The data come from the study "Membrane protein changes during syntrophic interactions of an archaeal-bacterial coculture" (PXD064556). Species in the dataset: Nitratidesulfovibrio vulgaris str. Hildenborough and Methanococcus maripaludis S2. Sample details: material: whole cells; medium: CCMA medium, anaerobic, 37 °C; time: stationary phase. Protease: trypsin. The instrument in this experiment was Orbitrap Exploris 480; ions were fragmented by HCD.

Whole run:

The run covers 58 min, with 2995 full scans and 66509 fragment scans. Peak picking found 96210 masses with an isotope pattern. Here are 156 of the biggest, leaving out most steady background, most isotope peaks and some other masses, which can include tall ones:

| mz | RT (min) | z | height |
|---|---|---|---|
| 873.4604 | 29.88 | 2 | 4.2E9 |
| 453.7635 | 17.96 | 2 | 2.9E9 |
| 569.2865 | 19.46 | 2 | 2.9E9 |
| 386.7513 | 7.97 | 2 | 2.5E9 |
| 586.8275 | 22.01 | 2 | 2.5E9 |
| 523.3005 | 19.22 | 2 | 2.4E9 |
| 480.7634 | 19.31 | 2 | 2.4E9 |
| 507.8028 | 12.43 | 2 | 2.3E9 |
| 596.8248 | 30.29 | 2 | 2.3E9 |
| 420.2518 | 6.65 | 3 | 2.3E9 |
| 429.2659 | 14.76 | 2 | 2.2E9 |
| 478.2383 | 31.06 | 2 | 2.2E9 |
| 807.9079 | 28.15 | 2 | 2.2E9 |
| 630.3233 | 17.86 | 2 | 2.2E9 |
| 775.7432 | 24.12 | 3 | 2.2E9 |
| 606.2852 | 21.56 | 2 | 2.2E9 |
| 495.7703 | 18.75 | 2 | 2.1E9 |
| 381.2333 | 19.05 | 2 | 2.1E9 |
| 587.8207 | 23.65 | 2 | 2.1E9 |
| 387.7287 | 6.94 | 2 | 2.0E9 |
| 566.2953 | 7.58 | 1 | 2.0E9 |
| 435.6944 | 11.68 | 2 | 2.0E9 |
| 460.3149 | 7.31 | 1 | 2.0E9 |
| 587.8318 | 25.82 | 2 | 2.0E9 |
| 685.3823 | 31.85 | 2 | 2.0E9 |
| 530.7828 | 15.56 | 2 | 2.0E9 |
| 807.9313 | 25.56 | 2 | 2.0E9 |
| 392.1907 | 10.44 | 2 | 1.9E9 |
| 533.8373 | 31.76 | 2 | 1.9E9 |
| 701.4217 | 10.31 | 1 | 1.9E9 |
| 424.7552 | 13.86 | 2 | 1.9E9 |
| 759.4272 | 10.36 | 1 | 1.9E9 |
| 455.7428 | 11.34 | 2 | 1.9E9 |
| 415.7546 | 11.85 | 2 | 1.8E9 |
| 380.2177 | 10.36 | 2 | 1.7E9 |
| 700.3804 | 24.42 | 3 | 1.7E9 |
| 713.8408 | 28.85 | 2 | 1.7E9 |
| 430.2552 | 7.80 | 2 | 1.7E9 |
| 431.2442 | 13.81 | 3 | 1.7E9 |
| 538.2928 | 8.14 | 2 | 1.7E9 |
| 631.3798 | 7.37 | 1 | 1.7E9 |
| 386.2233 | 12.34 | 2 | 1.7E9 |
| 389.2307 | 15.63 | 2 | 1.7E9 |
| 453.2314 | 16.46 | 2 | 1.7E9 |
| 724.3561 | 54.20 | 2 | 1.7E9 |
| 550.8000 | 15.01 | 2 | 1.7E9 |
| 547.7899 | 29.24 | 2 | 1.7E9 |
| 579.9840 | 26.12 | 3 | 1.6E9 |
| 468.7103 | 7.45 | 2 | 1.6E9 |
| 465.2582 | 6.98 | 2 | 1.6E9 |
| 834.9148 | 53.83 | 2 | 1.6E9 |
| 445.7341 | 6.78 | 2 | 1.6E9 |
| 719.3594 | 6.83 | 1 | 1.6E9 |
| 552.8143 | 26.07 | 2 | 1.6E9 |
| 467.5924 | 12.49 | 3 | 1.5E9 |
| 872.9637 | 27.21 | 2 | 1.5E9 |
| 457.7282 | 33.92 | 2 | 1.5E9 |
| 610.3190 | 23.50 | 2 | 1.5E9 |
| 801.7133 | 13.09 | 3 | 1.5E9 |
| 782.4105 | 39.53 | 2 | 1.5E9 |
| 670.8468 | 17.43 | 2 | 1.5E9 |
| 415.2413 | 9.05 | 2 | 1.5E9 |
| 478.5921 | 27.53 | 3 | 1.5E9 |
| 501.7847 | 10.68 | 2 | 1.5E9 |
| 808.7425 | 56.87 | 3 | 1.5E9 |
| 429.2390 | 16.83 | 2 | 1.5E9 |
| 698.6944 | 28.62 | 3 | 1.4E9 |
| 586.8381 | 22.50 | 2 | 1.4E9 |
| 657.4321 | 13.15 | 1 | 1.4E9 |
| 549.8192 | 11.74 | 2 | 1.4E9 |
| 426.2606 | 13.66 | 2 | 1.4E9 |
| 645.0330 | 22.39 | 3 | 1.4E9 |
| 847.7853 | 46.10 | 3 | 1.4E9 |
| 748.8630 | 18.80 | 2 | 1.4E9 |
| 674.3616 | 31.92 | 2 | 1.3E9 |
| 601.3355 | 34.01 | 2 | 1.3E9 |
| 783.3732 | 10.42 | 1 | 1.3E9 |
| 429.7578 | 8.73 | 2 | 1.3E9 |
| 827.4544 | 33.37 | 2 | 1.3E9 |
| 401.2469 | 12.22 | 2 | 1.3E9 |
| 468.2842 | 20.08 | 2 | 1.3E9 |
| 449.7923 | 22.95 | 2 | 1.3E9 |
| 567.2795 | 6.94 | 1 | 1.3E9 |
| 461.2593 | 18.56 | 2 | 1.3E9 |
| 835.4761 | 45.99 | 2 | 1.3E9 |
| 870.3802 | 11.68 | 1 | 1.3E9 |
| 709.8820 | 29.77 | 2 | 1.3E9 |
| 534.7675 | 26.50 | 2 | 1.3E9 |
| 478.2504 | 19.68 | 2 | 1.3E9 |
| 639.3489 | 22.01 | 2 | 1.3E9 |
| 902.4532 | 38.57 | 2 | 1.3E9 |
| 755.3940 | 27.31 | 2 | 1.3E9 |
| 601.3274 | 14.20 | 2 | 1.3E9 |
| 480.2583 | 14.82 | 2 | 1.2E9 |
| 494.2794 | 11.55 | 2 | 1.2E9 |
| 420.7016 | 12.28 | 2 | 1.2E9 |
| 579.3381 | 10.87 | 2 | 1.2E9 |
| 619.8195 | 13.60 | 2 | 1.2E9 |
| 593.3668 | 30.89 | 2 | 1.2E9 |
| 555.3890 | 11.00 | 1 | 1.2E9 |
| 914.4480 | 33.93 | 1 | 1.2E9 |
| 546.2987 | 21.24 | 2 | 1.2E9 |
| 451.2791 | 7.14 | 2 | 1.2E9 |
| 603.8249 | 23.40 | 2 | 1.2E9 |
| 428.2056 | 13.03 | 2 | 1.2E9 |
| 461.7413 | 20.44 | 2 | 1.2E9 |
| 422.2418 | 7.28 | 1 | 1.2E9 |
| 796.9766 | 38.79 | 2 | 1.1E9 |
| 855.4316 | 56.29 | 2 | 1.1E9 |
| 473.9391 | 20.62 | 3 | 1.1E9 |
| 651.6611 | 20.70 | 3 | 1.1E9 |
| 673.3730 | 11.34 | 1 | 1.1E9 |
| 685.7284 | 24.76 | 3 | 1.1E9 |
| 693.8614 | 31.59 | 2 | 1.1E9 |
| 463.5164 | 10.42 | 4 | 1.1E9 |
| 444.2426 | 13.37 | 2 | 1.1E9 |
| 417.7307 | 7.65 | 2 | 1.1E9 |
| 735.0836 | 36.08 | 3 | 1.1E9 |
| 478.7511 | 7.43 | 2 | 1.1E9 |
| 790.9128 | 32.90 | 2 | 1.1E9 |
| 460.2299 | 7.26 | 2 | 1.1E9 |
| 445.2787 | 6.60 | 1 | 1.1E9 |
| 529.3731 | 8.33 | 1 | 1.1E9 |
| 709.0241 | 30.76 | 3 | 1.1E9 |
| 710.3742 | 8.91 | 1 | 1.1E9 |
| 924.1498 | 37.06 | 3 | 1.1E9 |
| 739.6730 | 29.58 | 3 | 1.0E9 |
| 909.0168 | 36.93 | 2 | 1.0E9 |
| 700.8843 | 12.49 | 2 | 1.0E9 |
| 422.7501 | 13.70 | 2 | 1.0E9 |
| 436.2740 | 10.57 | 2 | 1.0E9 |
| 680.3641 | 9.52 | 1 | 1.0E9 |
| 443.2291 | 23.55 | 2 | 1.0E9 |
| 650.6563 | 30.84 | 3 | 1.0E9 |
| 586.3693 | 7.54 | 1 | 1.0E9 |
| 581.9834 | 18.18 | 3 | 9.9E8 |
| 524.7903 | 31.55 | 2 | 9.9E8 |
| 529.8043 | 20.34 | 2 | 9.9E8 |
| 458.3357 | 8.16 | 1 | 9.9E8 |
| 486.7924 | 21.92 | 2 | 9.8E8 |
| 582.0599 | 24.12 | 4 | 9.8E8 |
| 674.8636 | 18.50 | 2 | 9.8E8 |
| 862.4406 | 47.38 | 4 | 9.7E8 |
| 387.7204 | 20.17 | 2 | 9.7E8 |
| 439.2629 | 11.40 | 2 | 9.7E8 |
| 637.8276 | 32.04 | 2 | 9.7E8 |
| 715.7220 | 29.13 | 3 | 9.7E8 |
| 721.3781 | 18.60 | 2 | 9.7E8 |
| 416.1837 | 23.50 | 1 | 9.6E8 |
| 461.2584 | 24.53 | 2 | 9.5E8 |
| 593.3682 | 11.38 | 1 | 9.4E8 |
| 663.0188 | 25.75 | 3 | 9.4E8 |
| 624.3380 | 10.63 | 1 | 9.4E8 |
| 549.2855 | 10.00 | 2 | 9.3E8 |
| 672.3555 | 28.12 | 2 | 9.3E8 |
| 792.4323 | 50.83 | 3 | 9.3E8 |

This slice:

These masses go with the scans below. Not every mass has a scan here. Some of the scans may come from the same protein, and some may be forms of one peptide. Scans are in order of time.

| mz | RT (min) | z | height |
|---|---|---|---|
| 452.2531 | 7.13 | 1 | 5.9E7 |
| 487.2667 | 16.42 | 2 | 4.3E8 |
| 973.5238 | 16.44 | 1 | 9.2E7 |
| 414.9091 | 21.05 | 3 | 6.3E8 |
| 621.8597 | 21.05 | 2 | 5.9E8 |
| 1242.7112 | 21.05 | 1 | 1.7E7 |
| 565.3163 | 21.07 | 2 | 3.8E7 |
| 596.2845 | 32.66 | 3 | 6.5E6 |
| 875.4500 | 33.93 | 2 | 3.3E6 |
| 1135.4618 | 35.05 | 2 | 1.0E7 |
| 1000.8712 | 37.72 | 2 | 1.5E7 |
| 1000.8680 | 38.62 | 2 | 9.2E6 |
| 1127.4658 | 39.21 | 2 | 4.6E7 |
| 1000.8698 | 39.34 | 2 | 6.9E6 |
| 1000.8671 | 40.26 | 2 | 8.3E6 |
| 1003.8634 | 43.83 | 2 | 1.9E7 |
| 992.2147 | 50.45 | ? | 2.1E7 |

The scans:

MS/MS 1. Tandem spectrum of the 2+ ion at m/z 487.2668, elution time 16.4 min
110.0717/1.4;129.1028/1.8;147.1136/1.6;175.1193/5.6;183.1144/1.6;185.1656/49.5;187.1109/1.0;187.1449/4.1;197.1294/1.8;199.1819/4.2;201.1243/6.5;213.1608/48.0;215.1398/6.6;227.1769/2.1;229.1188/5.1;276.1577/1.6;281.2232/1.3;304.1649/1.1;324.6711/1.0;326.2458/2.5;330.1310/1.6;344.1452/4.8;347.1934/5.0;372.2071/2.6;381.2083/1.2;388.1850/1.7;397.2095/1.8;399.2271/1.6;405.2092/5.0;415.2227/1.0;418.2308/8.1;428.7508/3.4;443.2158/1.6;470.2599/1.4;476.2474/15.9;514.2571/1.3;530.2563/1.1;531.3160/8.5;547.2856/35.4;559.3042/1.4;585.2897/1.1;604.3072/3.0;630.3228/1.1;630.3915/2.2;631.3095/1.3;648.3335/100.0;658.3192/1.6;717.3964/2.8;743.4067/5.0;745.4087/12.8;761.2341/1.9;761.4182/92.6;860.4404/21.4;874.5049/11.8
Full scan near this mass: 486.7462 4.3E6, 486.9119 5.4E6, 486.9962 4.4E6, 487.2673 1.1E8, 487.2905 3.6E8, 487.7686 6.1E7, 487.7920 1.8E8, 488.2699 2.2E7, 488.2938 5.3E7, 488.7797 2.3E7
Fragment ions:
y8	860.44
y7	745.41
y5	531.32
y4	418.23
a2	201.12
b2	229.12
y3	347.19
b3	344.15
y6	630.39
y1-H2O	129.10
b4	443.22
y1	147.11
y2	276.16
a4	415.22
Interpretation: IDDVIAAEK
Conf.: confident
Source protein: Thermosome subunit (groL, A0A2L1CBG1, Methanococcus maripaludis)
Probable co-eluting peptide: VLITAATER [z=2] - y1 175.12, b2 213.16, y2 304.16, b3 326.25, y3 405.21, y4 476.25, y5 547.29, y6 648.33, y7 761.42, y8 874.50

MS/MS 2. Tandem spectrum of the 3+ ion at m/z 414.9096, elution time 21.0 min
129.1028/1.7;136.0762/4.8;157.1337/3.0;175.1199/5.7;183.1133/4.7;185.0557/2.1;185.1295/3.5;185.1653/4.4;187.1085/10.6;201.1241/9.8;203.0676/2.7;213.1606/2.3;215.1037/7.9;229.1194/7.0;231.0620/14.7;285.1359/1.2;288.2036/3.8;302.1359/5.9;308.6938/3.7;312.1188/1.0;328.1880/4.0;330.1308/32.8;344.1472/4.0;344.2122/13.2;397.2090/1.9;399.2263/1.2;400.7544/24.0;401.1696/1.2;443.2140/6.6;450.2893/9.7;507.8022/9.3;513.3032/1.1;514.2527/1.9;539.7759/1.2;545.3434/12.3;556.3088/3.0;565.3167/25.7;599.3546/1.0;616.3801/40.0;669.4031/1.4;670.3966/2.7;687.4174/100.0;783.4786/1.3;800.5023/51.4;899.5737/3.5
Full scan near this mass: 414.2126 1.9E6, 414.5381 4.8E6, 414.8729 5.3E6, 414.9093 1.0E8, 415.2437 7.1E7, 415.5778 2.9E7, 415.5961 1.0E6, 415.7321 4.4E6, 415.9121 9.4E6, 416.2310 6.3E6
Relative to scan 1, this peptide measures about 269.19 Da heavier. The peaks in common include that scan's b2, b3 and b4. Moved by the same mass: that scan's y2 to 545.34 (y4 here), y3 to 616.38 (y5 here), y4 to 687.42 (y6 here), y5 to 800.50 (y7 here), y6 to 899.57 (y8 here).
Fragment ions:
y6	687.42
y7	800.50
y5	616.38
internal DDV	330.13
y10++	565.32
y7++	400.75
internal DD	231.06
y6++	344.21
y4	545.34
internal DV-CO	187.11
a2	201.12
y8++	450.29
y9++	507.80
internal DV	215.10
b2	229.12
b4	443.21
y1	175.12
internal VI-CO	185.17
b3	344.15
internal DVI	328.19
y2	288.20
y5++	308.69
y8	899.57
internal IA	185.13
internal IA-CO	157.13
y6-NH3	670.40
internal DD-CO	203.07
internal VI	213.16
y6-H2O	669.40
y7-NH3	783.48
internal DVIA	399.23
y5-NH3	599.35
Interpretation: IDDVIAAEKLR
Conf.: confident
Source protein: Thermosome subunit (groL, A0A2L1CBG1, Methanococcus maripaludis)

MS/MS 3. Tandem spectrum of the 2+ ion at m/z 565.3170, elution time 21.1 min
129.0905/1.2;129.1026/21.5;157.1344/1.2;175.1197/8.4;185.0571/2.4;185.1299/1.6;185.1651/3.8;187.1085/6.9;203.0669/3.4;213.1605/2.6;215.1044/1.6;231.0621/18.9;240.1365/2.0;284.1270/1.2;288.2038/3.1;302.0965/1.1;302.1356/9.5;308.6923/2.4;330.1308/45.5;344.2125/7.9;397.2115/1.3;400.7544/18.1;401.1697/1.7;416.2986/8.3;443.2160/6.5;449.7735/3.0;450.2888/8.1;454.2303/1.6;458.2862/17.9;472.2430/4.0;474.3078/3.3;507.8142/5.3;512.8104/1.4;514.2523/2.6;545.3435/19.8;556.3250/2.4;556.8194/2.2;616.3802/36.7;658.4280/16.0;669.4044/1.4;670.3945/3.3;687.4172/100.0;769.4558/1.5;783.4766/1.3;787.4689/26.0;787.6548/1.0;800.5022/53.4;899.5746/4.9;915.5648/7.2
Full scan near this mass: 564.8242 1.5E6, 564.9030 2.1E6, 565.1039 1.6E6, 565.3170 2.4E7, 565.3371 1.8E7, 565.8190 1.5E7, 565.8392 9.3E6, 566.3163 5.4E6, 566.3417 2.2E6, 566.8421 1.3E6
Against scan 2, this peptide measures about 113.09 Da lighter. The two peak together, so the shorter may have broken off the longer in the ion source. The peaks in common include scan 2's y5, y5++, y6, y6++, y7, y7++, y8 and y8++. Shifted by that mass: scan 2's b3 to 231.06 (b2 here), b4 to 330.13 (b3 here).
Fragment ions:
y6	687.42
y7	800.50
b3	330.13
y5	616.38
y4	545.34
b2	231.06
y7++	400.75
a3	302.14
y1	175.12
y3	416.30
y8++	450.29
y6++	344.21
internal DV-CO	187.11
b4	443.22
y8	899.57
internal VI-CO	185.17
a2	203.07
y6-NH3	670.39
y2	288.20
b5	514.25
internal VI	213.16
y5++	308.69
internal DV	215.10
internal IA	185.13
y6-H2O	669.40
y7-NH3	783.48
internal IA-CO	157.13
Interpretation: DDVIAAEKLR
Conf.: confident
Source protein: Thermosome subunit (groL, A0A2L1CBG1, Methanococcus maripaludis)

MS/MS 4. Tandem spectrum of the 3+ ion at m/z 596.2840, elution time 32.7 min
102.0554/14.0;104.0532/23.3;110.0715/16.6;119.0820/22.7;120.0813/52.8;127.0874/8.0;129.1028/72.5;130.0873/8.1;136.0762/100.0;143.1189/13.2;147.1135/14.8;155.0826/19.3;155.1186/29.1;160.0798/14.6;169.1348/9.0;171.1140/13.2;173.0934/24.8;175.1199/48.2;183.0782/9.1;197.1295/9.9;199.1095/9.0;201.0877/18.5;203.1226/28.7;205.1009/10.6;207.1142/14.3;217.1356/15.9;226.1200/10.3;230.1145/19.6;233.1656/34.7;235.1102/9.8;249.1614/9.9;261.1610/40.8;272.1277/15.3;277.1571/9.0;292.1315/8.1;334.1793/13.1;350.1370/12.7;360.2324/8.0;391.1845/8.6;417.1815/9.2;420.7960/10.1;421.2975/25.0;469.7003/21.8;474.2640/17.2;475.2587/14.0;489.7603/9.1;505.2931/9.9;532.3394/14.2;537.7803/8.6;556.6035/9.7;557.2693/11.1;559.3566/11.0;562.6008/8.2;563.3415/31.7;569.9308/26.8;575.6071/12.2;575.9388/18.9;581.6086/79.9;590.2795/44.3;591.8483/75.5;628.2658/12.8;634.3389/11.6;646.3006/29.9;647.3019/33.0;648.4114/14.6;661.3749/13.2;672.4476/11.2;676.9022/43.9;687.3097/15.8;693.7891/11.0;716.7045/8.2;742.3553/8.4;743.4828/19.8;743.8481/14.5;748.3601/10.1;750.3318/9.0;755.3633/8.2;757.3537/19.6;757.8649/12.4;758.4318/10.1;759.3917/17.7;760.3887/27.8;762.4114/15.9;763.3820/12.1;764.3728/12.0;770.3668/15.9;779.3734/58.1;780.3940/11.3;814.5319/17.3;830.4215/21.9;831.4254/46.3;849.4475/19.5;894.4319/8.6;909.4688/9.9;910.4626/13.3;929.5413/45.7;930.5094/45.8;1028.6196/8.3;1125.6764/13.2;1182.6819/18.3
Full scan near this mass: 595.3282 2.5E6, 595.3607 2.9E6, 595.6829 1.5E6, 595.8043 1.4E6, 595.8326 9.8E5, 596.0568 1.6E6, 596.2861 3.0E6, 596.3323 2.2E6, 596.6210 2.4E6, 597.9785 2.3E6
Fragment ions:
y14++	779.37
y1	175.12
y7-H2O	831.43
parent-H2O+++	590.28
immonium M	104.05
b2	230.11
y7	849.45
y6	762.41
y14-H2O++	770.37
y12++	687.31
y13++	743.85
immonium E	102.06
y5	661.37
y15+++	562.60
Interpretation: TQAIQSAAESTEMLLR with a calcium ion in place of two protons (+37.947 Da) (unlocalised)
Conf.: possible
Source protein: Thermosome subunit (groL, A0A2L1CBG1, Methanococcus maripaludis), if the peptide is right

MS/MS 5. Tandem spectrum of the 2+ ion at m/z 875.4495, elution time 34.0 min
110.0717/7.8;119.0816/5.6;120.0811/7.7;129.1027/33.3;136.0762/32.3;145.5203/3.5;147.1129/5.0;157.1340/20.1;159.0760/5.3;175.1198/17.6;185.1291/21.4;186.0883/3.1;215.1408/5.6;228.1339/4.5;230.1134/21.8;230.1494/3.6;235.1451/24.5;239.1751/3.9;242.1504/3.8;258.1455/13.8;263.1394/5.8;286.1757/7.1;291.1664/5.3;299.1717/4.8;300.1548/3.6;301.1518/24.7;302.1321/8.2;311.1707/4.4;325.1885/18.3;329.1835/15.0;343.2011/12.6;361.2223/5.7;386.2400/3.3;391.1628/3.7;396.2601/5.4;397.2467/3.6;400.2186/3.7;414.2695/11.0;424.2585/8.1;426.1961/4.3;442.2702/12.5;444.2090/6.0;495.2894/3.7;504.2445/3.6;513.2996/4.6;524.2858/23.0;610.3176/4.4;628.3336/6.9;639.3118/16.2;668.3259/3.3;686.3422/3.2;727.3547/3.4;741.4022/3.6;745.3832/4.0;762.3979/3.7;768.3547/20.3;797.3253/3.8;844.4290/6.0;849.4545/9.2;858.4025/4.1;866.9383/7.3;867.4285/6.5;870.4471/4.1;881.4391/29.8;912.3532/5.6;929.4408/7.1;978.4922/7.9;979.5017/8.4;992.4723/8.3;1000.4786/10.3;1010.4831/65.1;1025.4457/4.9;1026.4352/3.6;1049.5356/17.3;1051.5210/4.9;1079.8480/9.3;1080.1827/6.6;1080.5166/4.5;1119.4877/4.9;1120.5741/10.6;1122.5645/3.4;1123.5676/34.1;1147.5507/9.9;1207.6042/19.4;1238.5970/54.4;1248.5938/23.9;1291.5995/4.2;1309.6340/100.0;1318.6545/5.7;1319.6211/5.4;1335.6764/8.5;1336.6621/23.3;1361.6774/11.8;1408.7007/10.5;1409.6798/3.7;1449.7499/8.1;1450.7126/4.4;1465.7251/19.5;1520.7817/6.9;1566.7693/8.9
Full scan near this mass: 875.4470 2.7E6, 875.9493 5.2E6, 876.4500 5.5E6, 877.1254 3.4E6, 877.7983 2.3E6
Fragment ions:
b3	301.15
y12	1336.66
b2	230.11
y11	1207.60
y1	175.12
y9	1049.54
y10	1120.57
y7	849.45
y8 iso1	979.50
y8	978.49
parent-NH3++	866.94
y14	1520.78
y12-NH3	1319.62
Interpretation: TQAIQ[Deamidated]SAAESTEMLLR
Conf.: probable
Runners-up: TQAIQSAAESTEMLLR picked at isotope +1 (unlikely)
Either deamidation, or the instrument picked a heavier isotope.
Source protein: Thermosome subunit (groL, A0A2L1CBG1, Methanococcus maripaludis)

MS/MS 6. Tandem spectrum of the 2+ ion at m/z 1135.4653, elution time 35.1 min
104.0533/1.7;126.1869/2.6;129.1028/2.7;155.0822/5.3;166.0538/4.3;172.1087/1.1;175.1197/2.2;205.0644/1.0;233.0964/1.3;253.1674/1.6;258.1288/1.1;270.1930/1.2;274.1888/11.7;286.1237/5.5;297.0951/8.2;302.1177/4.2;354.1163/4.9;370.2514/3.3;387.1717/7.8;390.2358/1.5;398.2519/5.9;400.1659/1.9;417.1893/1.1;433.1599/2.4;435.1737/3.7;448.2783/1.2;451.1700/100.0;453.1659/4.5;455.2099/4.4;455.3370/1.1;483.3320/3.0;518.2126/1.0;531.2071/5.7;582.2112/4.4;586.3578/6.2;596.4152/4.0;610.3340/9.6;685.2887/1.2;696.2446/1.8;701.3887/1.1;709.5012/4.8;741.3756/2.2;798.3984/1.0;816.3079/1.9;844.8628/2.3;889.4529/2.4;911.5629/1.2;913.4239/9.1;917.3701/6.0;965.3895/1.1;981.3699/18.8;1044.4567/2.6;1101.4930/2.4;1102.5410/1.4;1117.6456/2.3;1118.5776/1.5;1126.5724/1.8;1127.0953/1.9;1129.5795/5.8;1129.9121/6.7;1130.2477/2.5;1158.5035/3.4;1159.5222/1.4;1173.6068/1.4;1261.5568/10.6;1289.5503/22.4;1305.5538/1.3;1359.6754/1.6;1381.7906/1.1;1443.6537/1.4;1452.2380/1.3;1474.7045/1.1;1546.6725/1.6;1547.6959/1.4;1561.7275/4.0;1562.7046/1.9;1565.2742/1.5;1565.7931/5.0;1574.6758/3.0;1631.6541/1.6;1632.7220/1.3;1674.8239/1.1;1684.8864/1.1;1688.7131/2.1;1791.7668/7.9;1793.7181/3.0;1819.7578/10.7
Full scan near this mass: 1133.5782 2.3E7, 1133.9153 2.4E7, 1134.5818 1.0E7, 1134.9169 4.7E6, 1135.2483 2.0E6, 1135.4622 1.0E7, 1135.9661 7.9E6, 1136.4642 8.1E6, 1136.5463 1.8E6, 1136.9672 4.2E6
Fragment ions:
y4	451.17
b13	1289.55
y10	981.37
b19	1819.76
a13	1261.56
b6	610.33
b9	913.42
y2	297.10
y4-CH4SO	387.17
y10-CH4SO	917.37
b4	398.25
internal PGMGGM	531.21
internal GMP	286.12
internal PG	155.08
y3	354.12
y5	582.21
y1	166.05
b12	1158.50
b16	1574.68
b10	1044.46
b11	1101.49
y4-H2O	433.16
b18++	844.86
b7	741.38
b18	1688.71
internal PGMGG	400.17
y7	696.24
immonium M	104.05
a16	1546.67
b2-NH3	253.17
y2-CH4SO	233.10
b2	270.19
b14-NH3++	685.29
y5-CH4SO	518.21
b8	798.40
Interpretation: LRGAPDMGDMGGMPGMGGMPGMM[Oxidation]
Conf.: probable
Source protein: Thermosome subunit (groL, A0A2L1CBG1, Methanococcus maripaludis)

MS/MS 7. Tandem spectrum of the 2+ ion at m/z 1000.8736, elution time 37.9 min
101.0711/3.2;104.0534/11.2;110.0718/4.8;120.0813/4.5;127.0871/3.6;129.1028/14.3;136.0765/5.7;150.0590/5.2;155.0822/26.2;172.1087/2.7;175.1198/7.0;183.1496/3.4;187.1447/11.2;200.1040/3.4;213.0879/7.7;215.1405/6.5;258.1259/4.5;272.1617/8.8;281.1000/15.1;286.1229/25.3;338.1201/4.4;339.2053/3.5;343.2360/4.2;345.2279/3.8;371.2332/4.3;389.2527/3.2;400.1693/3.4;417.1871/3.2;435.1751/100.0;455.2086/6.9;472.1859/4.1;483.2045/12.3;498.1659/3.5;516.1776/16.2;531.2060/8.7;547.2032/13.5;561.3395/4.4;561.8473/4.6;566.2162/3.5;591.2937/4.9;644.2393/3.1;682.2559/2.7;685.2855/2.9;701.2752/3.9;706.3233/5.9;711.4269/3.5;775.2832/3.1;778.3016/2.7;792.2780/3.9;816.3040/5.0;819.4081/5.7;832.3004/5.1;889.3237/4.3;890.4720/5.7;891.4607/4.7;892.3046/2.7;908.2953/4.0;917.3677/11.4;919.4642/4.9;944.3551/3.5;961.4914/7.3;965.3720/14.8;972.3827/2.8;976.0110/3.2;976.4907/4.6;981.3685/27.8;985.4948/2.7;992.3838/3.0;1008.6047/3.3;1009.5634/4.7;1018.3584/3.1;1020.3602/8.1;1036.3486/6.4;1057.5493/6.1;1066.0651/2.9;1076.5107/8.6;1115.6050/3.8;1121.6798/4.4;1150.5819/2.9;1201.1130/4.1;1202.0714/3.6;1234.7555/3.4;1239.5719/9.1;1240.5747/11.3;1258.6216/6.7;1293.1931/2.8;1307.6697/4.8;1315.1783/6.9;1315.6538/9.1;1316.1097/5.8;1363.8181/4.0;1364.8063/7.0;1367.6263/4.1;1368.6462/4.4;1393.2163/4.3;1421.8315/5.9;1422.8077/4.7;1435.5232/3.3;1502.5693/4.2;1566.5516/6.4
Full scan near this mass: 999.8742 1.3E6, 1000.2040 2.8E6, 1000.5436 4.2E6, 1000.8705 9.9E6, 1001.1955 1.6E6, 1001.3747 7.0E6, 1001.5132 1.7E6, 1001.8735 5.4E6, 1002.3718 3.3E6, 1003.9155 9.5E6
Relative to scan 6, the neutral mass is about 269.18 Da lighter. Shifted by that mass: that scan's b7 to 472.19 (b5 here), b9 to 644.24 (b7 here), b10 to 775.28 (b8 here), b11 to 832.30 (b9 here), b12 to 889.32 (b10 here).
Fragment ions:
y4	435.18
internal PGM	286.12
internal PDMGD	516.18
y2	281.10
y10	965.37
immonium M	104.05
internal PGMGGM	531.21
b17	1566.55
b11	1036.35
y1	150.06
b9	832.30
y3	338.12
b10	889.32
b17-CH4SO	1502.57
b5	472.19
y5	566.22
internal PGMGG	400.17
b16	1435.52
a2	101.07
b11-H2O	1018.36
b8	775.28
b7	644.24
Interpretation: GAPDMGDMGGM[Oxidation]PGMGGMPGMM
Conf.: possible
Runners-up: GAPDMGDMGGMPGM[Oxidation]GGMPGMM (unlikely)
Localization is not certain.
Source protein: Thermosome subunit (groL, A0A2L1CBG1, Methanococcus maripaludis)

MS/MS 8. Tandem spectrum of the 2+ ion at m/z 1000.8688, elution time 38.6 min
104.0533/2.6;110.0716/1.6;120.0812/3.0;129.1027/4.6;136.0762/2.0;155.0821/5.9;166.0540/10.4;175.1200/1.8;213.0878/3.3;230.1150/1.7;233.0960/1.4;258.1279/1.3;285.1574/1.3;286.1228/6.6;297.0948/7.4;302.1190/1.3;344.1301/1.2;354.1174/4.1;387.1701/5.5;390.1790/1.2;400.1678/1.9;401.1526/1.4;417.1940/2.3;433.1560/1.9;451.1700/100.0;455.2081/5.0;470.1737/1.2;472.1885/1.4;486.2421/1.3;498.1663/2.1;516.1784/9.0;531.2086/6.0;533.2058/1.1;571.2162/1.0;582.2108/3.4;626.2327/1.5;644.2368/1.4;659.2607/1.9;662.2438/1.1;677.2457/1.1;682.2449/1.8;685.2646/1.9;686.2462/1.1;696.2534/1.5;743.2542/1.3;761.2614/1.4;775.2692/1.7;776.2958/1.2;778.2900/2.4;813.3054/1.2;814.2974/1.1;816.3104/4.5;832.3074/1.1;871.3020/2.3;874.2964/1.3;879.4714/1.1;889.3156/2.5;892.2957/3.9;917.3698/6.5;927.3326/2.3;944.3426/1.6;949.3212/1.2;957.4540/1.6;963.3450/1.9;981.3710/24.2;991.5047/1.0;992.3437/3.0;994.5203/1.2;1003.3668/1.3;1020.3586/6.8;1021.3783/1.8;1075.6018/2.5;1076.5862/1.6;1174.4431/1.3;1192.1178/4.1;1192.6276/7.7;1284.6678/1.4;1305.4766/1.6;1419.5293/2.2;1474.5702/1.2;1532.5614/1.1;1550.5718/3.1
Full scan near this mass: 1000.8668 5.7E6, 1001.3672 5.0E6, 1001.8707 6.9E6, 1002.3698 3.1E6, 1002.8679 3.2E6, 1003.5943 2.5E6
Against scan 6, the neutral mass is about 269.19 Da lighter. The peaks in common include scan 6's y1, y2, y3, y4, y5, y7 and y10. Moved by the same mass: scan 6's b7 to 472.19 (b5 here), b9 to 644.24 (b7 here), b10 to 775.27 (b8 here), b11 to 832.31 (b9 here), b12 to 889.32 (b10 here).
Fragment ions:
y4	451.17
y10	981.37
y1	166.05
internal PDMGD	516.18
y2	297.09
b11	1020.36
internal GMP	286.12
y10-CH4SO	917.37
internal PGMGGM	531.21
internal PG	155.08
y4-CH4SO	387.17
y3	354.12
y5	582.21
internal PD	213.09
b17	1550.57
parent-NH3++	992.34
immonium M	104.05
b10	889.32
b10-H2O	871.30
b16	1419.53
internal PGMGG	400.17
y4-H2O	433.16
b8	775.27
b14	1305.48
y7	696.25
b7-H2O	626.23
b7	644.24
internal PDMG	401.15
y2-CH4SO	233.10
b5	472.19
b13	1174.44
internal PDM	344.13
b9-H2O	814.30
b9	832.31
b17-H2O	1532.56
Interpretation: GAPDMGDMGGMPGMGGMPGMM[Oxidation]
Conf.: probable
Runners-up: GAPDMGDMGGMPGMGGMPGM[Oxidation]M (unlikely)
Localization is not certain.
Source protein: Thermosome subunit (groL, A0A2L1CBG1, Methanococcus maripaludis)

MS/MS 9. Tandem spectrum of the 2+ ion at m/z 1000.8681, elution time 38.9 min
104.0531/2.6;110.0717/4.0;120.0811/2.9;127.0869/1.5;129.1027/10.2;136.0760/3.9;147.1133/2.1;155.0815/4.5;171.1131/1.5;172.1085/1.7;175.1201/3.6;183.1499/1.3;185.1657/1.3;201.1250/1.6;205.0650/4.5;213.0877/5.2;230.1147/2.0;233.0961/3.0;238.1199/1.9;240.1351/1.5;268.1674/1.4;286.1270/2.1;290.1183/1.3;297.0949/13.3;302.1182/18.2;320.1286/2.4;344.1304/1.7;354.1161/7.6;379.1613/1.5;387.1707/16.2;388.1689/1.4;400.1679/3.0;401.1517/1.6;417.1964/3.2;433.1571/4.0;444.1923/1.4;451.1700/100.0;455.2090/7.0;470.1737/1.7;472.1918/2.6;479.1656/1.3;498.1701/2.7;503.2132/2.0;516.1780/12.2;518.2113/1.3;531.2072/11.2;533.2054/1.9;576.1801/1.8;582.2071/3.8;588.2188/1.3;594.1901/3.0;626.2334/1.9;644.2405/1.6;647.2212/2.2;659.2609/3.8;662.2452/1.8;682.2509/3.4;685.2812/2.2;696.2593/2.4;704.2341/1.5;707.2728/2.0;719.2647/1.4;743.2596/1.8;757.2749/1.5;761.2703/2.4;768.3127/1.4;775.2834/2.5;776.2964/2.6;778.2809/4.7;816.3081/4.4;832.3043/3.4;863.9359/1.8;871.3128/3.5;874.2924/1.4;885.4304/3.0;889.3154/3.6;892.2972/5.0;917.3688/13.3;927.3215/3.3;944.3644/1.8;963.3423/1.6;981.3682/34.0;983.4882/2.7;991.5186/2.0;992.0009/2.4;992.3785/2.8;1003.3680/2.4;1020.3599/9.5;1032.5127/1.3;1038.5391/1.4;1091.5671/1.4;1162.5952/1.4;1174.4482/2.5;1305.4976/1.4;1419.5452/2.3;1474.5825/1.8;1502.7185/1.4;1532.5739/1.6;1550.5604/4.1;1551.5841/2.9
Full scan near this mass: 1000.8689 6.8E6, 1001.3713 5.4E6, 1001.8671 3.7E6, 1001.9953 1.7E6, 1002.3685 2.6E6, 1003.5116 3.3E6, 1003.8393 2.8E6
Same precursor as scan 8 and at about the same time. A modification may sit on another residue here, which would move the fragments between the two sites. Shared peaks include scan 8's b14, b17, y2, y3, y4, y5, y7 and y10.
Fragment ions:
y4	451.17
y10	981.37
internal PGM[Oxidation]	302.12
y4-CH4SO	387.17
y2	297.09
y10-CH4SO	917.37
internal PDMGD	516.18
internal PGMGGM	531.21
b11	1020.36
y3	354.12
internal PD	213.09
internal GM[Oxidation]	205.07
internal PG	155.08
b17	1550.56
y4-H2O	433.16
y5	582.21
b10	889.32
b10-H2O	871.31
b9	832.30
internal PGMGG	400.17
y2-CH4SO	233.10
immonium M	104.05
b5	472.19
b13	1174.45
b8	775.28
y7	696.26
internal PDMGDM	647.22
b7-H2O	626.23
internal PDM	344.13
internal PDMG	401.15
b17-H2O	1532.57
b7	644.24
internal PG-CO	127.09
b8-H2O	757.27
a5	444.19
b14	1305.50
y5-CH4SO	518.21
y3-CH4SO	290.12
Interpretation: GAPDMGDMGGMPGMGGMPGM[Oxidation]M
Conf.: probable
Runners-up: GAPDMGDMGGMPGMGGMPGMM[Oxidation] (unlikely)
Localization is not certain.
Source protein: Thermosome subunit (groL, A0A2L1CBG1, Methanococcus maripaludis)

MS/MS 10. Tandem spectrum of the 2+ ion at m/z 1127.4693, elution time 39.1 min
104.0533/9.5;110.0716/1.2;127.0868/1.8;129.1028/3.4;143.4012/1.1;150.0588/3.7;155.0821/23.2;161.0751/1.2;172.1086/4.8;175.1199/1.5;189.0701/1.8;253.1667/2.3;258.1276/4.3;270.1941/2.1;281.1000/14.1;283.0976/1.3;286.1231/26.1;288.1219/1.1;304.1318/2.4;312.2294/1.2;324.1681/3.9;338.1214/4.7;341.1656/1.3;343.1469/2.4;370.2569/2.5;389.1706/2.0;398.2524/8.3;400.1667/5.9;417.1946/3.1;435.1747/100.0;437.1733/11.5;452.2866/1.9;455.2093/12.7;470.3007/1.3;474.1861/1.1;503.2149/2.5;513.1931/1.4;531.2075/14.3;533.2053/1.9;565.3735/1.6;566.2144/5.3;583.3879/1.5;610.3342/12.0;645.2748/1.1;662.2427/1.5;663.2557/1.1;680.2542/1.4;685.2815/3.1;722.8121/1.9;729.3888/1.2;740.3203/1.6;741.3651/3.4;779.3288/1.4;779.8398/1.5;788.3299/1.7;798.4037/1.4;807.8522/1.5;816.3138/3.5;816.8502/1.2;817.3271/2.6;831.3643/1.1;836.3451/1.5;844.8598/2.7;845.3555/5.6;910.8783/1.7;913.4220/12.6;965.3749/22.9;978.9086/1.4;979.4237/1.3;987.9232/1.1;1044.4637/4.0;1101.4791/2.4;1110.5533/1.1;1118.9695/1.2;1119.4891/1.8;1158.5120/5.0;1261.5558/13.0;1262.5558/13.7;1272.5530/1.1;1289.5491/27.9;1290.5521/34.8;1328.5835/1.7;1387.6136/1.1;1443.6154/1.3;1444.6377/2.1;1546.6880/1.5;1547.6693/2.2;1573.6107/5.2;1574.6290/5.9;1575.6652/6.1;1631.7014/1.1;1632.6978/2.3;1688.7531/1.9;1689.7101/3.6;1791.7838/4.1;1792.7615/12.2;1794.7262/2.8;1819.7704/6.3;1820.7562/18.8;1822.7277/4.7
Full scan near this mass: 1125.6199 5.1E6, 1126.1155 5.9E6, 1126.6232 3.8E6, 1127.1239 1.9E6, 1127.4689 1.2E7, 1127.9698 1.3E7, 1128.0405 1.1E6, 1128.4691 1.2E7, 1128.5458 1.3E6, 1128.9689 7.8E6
Against scan 6, this peptide measures about 15.99 Da lighter. Recurring here: scan 6's b8, b9, b10, b11, b12, b13, b18++ and b19. Moved by the same mass: that scan's y1 to 150.06, y2 to 281.10, y3 to 338.12, y4 to 435.17, y5 to 566.21.
Fragment ions:
y4	435.17
b13 iso1	1290.55
b13	1289.55
internal GMP	286.12
internal PG	155.08
y10	965.37
internal PGMGGM	531.21
y2	281.10
a13 iso1	1262.56
a13	1261.56
b9	913.42
b6	610.33
immonium M	104.05
b4	398.25
b19	1819.77
internal PGMGG	400.17
y5	566.21
b12	1158.51
y3	338.12
b10	1044.46
y1	150.06
b7	741.37
b14-NH3++	685.28
b18++	844.86
a4	370.26
b11	1101.48
internal GGMP	343.15
b2-NH3	253.17
b2	270.19
internal PG-CO	127.09
internal MG	189.07
b18-NH3++	836.35
b16-NH3++	779.33
b21-NH3++	978.91
b8	798.40
y7	680.25
b15	1443.62
internal MG-CO	161.08
b17	1631.70
b13++	645.27
Interpretation: LRGAPDMGDMGGMPGMGGMPGMM
Conf.: confident
Source protein: Thermosome subunit (groL, A0A2L1CBG1, Methanococcus maripaludis)

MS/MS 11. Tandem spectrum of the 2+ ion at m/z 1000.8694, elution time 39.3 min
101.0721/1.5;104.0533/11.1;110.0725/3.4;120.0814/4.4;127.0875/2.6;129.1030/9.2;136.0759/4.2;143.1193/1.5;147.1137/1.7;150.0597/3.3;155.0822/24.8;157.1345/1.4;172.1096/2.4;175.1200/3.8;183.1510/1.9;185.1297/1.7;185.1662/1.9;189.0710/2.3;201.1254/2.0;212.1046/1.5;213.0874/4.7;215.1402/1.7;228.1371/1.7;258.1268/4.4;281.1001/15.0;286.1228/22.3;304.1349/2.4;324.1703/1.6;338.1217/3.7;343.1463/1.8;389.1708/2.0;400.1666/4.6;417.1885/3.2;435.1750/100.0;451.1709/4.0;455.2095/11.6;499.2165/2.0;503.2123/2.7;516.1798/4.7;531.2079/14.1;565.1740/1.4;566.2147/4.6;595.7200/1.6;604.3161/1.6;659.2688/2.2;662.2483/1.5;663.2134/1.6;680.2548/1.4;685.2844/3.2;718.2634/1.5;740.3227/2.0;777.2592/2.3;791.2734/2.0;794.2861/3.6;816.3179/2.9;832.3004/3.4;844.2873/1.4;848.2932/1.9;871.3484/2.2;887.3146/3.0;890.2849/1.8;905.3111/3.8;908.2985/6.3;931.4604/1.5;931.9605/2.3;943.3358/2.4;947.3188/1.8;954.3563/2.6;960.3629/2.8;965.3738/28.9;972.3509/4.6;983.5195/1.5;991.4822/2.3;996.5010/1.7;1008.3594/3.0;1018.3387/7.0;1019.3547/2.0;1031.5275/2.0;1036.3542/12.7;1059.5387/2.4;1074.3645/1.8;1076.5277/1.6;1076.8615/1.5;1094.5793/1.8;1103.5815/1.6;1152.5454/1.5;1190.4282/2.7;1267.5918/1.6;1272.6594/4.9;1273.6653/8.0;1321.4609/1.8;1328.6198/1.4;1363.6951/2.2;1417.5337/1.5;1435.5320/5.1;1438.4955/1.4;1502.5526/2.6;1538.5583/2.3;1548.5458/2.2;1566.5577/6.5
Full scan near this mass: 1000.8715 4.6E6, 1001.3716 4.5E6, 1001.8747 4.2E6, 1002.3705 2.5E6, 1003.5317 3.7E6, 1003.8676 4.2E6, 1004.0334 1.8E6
Compared with scan 10, this peptide measures about 253.20 Da lighter. Shared peaks include that scan's y1, y2, y3, y4, y5, y7 and y10. Shifted by that mass: that scan's b10 to 791.27 (b8 here), b11 to 848.29 (b9 here), b12 to 905.31 (b10 here), b13 to 1036.35 (b11 here), b15 to 1190.43 (b13 here).
Fragment ions:
y4	435.18
y10	965.37
internal PG	155.08
internal GMP	286.12
y2	281.10
internal PGMGGM	531.21
b11	1036.35
immonium M	104.05
b11-H2O	1018.34
b17	1566.56
b16	1435.53
internal PDMGD	516.18
internal PD	213.09
b11-CH4SO	972.35
y5	566.21
internal PGMGG	400.17
b10	905.31
y3	338.12
y1	150.06
a11	1008.36
b10-H2O	887.31
b13	1190.43
internal PG-CO	127.09
b17-CH4SO	1502.55
internal MG	189.07
a17	1538.56
b17-H2O	1548.55
b8	791.27
b9	848.29
internal GGMP	343.15
b14	1321.46
internal PDMGDM[Oxidation]	663.21
a2	101.07
y7	680.25
Interpretation: GAPDMGDM[Oxidation]GGMPGMGGMPGMM
Conf.: possible
Runners-up: GAPDM[Oxidation]GDMGGMPGMGGMPGMM (unlikely)
Localization is not certain.
Source protein: Thermosome subunit (groL, A0A2L1CBG1, Methanococcus maripaludis)

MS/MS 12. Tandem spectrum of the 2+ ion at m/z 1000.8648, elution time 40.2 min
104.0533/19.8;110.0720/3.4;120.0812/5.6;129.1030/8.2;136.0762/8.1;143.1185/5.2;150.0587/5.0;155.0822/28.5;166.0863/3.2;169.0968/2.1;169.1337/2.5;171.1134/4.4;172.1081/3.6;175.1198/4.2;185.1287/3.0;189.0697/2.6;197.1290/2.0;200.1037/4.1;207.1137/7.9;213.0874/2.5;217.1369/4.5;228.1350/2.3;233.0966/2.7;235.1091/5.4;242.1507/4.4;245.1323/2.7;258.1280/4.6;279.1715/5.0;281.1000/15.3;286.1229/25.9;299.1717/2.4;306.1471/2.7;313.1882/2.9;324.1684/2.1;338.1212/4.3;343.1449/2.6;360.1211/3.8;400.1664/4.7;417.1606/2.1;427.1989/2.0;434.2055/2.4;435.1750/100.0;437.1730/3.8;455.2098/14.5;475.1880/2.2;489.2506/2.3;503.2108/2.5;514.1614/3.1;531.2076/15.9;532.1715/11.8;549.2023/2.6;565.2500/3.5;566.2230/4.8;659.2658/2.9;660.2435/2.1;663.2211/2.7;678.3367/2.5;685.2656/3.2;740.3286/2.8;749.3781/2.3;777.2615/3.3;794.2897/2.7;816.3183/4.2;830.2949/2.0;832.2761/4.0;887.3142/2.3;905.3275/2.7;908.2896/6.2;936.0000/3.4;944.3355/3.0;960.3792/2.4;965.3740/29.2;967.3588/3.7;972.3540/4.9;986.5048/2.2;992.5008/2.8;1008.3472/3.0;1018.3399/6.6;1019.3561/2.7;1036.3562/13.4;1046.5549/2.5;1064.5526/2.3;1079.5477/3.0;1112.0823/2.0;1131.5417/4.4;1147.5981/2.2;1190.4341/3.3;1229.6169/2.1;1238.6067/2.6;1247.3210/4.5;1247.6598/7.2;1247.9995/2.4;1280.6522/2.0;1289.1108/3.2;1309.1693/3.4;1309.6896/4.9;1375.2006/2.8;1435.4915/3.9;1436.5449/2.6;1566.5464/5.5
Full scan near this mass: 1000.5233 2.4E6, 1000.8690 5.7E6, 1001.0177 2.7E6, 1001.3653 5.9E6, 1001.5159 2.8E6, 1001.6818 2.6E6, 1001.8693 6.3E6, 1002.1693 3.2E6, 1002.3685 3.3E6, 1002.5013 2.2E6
Against scan 10, this peptide measures about 253.21 Da lighter. The peaks in common include that scan's y1, y2, y3, y4 and y10. Moved by the same mass: scan 10's b13 to 1036.36 (b11 here), b19 to 1566.55 (b17 here).
Fragment ions:
y4	435.18
y10	965.37
internal GMP	286.12
immonium M	104.05
internal PGMGGM	531.21
y2	281.10
b11	1036.36
internal PDM[Oxidation]GD	532.17
b11-H2O	1018.34
b17	1566.55
y1	150.06
b11-CH4SO	972.35
internal PGMGG	400.17
y3	338.12
internal PDM[Oxidation]	360.12
b13	1190.43
internal GGMP	343.14
b10-H2O	887.31
y4-H2O	417.16
Interpretation: GAPDM[Oxidation]GDMGGMPGMGGMPGMM
Conf.: likely
Runners-up: GAPDMGDM[Oxidation]GGMPGMGGMPGMM (unlikely)
Localization is not certain.
Source protein: Thermosome subunit (groL, A0A2L1CBG1, Methanococcus maripaludis)

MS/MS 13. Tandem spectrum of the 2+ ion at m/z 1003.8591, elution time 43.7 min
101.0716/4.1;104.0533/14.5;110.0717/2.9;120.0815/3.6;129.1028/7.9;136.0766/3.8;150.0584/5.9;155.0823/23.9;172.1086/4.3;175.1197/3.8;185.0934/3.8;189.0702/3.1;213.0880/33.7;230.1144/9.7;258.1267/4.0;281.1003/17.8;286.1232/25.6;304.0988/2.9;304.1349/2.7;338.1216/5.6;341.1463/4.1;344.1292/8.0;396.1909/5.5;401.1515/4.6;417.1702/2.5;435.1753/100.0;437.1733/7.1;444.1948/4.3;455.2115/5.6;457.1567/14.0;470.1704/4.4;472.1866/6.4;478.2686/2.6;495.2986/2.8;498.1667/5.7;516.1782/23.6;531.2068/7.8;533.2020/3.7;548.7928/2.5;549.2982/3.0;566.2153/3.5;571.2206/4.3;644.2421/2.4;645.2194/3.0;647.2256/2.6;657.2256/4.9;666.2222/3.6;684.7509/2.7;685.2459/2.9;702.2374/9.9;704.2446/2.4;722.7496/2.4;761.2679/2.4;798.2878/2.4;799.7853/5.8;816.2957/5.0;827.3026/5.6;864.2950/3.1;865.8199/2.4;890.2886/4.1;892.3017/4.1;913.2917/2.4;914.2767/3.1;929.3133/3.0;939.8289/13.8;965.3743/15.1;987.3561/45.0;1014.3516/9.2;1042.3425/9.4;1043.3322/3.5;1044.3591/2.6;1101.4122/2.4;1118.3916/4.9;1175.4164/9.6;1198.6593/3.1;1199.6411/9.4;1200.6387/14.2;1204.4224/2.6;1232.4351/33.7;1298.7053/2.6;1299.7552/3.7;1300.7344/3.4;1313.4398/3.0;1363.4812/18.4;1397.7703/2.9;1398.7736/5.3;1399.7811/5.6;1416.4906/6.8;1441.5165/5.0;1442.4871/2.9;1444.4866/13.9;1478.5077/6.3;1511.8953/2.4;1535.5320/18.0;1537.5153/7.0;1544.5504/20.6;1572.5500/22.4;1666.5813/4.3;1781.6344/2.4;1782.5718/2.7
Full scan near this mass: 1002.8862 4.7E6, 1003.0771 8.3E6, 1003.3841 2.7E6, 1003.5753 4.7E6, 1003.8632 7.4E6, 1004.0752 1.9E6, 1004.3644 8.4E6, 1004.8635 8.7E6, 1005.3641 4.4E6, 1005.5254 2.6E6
Fragment ions: no assignments
Interpretation: none found

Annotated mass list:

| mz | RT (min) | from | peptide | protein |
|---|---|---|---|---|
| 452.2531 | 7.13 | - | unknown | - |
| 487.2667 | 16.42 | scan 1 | IDDVIAAEK | groL |
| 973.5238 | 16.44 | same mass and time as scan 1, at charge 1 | IDDVIAAEK | groL |
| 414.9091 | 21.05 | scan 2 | IDDVIAAEKLR | groL |
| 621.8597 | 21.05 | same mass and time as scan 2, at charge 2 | IDDVIAAEKLR | groL |
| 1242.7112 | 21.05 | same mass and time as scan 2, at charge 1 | IDDVIAAEKLR | groL |
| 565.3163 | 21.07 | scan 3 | DDVIAAEKLR | groL |
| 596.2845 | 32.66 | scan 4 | TQAIQSAAESTEMLLR, carrying a calcium ion in place of two protons (+37.947 Da) at an undetermined site (only a guess) | groL, if the peptide is right |
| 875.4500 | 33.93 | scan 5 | TQAIQ[Deamidated]SAAESTEMLLR | groL |
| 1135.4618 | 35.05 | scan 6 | LRGAPDMGDMGGMPGMGGMPGMM[Oxidation] | groL |
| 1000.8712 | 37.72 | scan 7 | GAPDMGDMGGM[Oxidation]PGMGGMPGMM (site uncertain) | groL |
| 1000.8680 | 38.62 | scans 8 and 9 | GAPDMGDMGGMPGMGGMPGM[Oxidation]M (site uncertain) | groL |
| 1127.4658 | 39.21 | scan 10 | LRGAPDMGDMGGMPGMGGMPGMM | groL |
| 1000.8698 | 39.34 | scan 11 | GAPDMGDM[Oxidation]GGMPGMGGMPGMM (site uncertain) | groL |
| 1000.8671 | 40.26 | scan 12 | GAPDM[Oxidation]GDMGGMPGMGGMPGMM (site uncertain) | groL |
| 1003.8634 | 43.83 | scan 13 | unknown | - |
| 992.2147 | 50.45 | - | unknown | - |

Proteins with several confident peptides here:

- Scans 1, 2, 3, 5, 6, 7, 8, 9, 10, 11 and 12: 6 peptides of Thermosome subunit (groL, A0A2L1CBG1, Methanococcus maripaludis). These scans cover residues 496-543 of its 543 residues. Scan 4 may belong here too.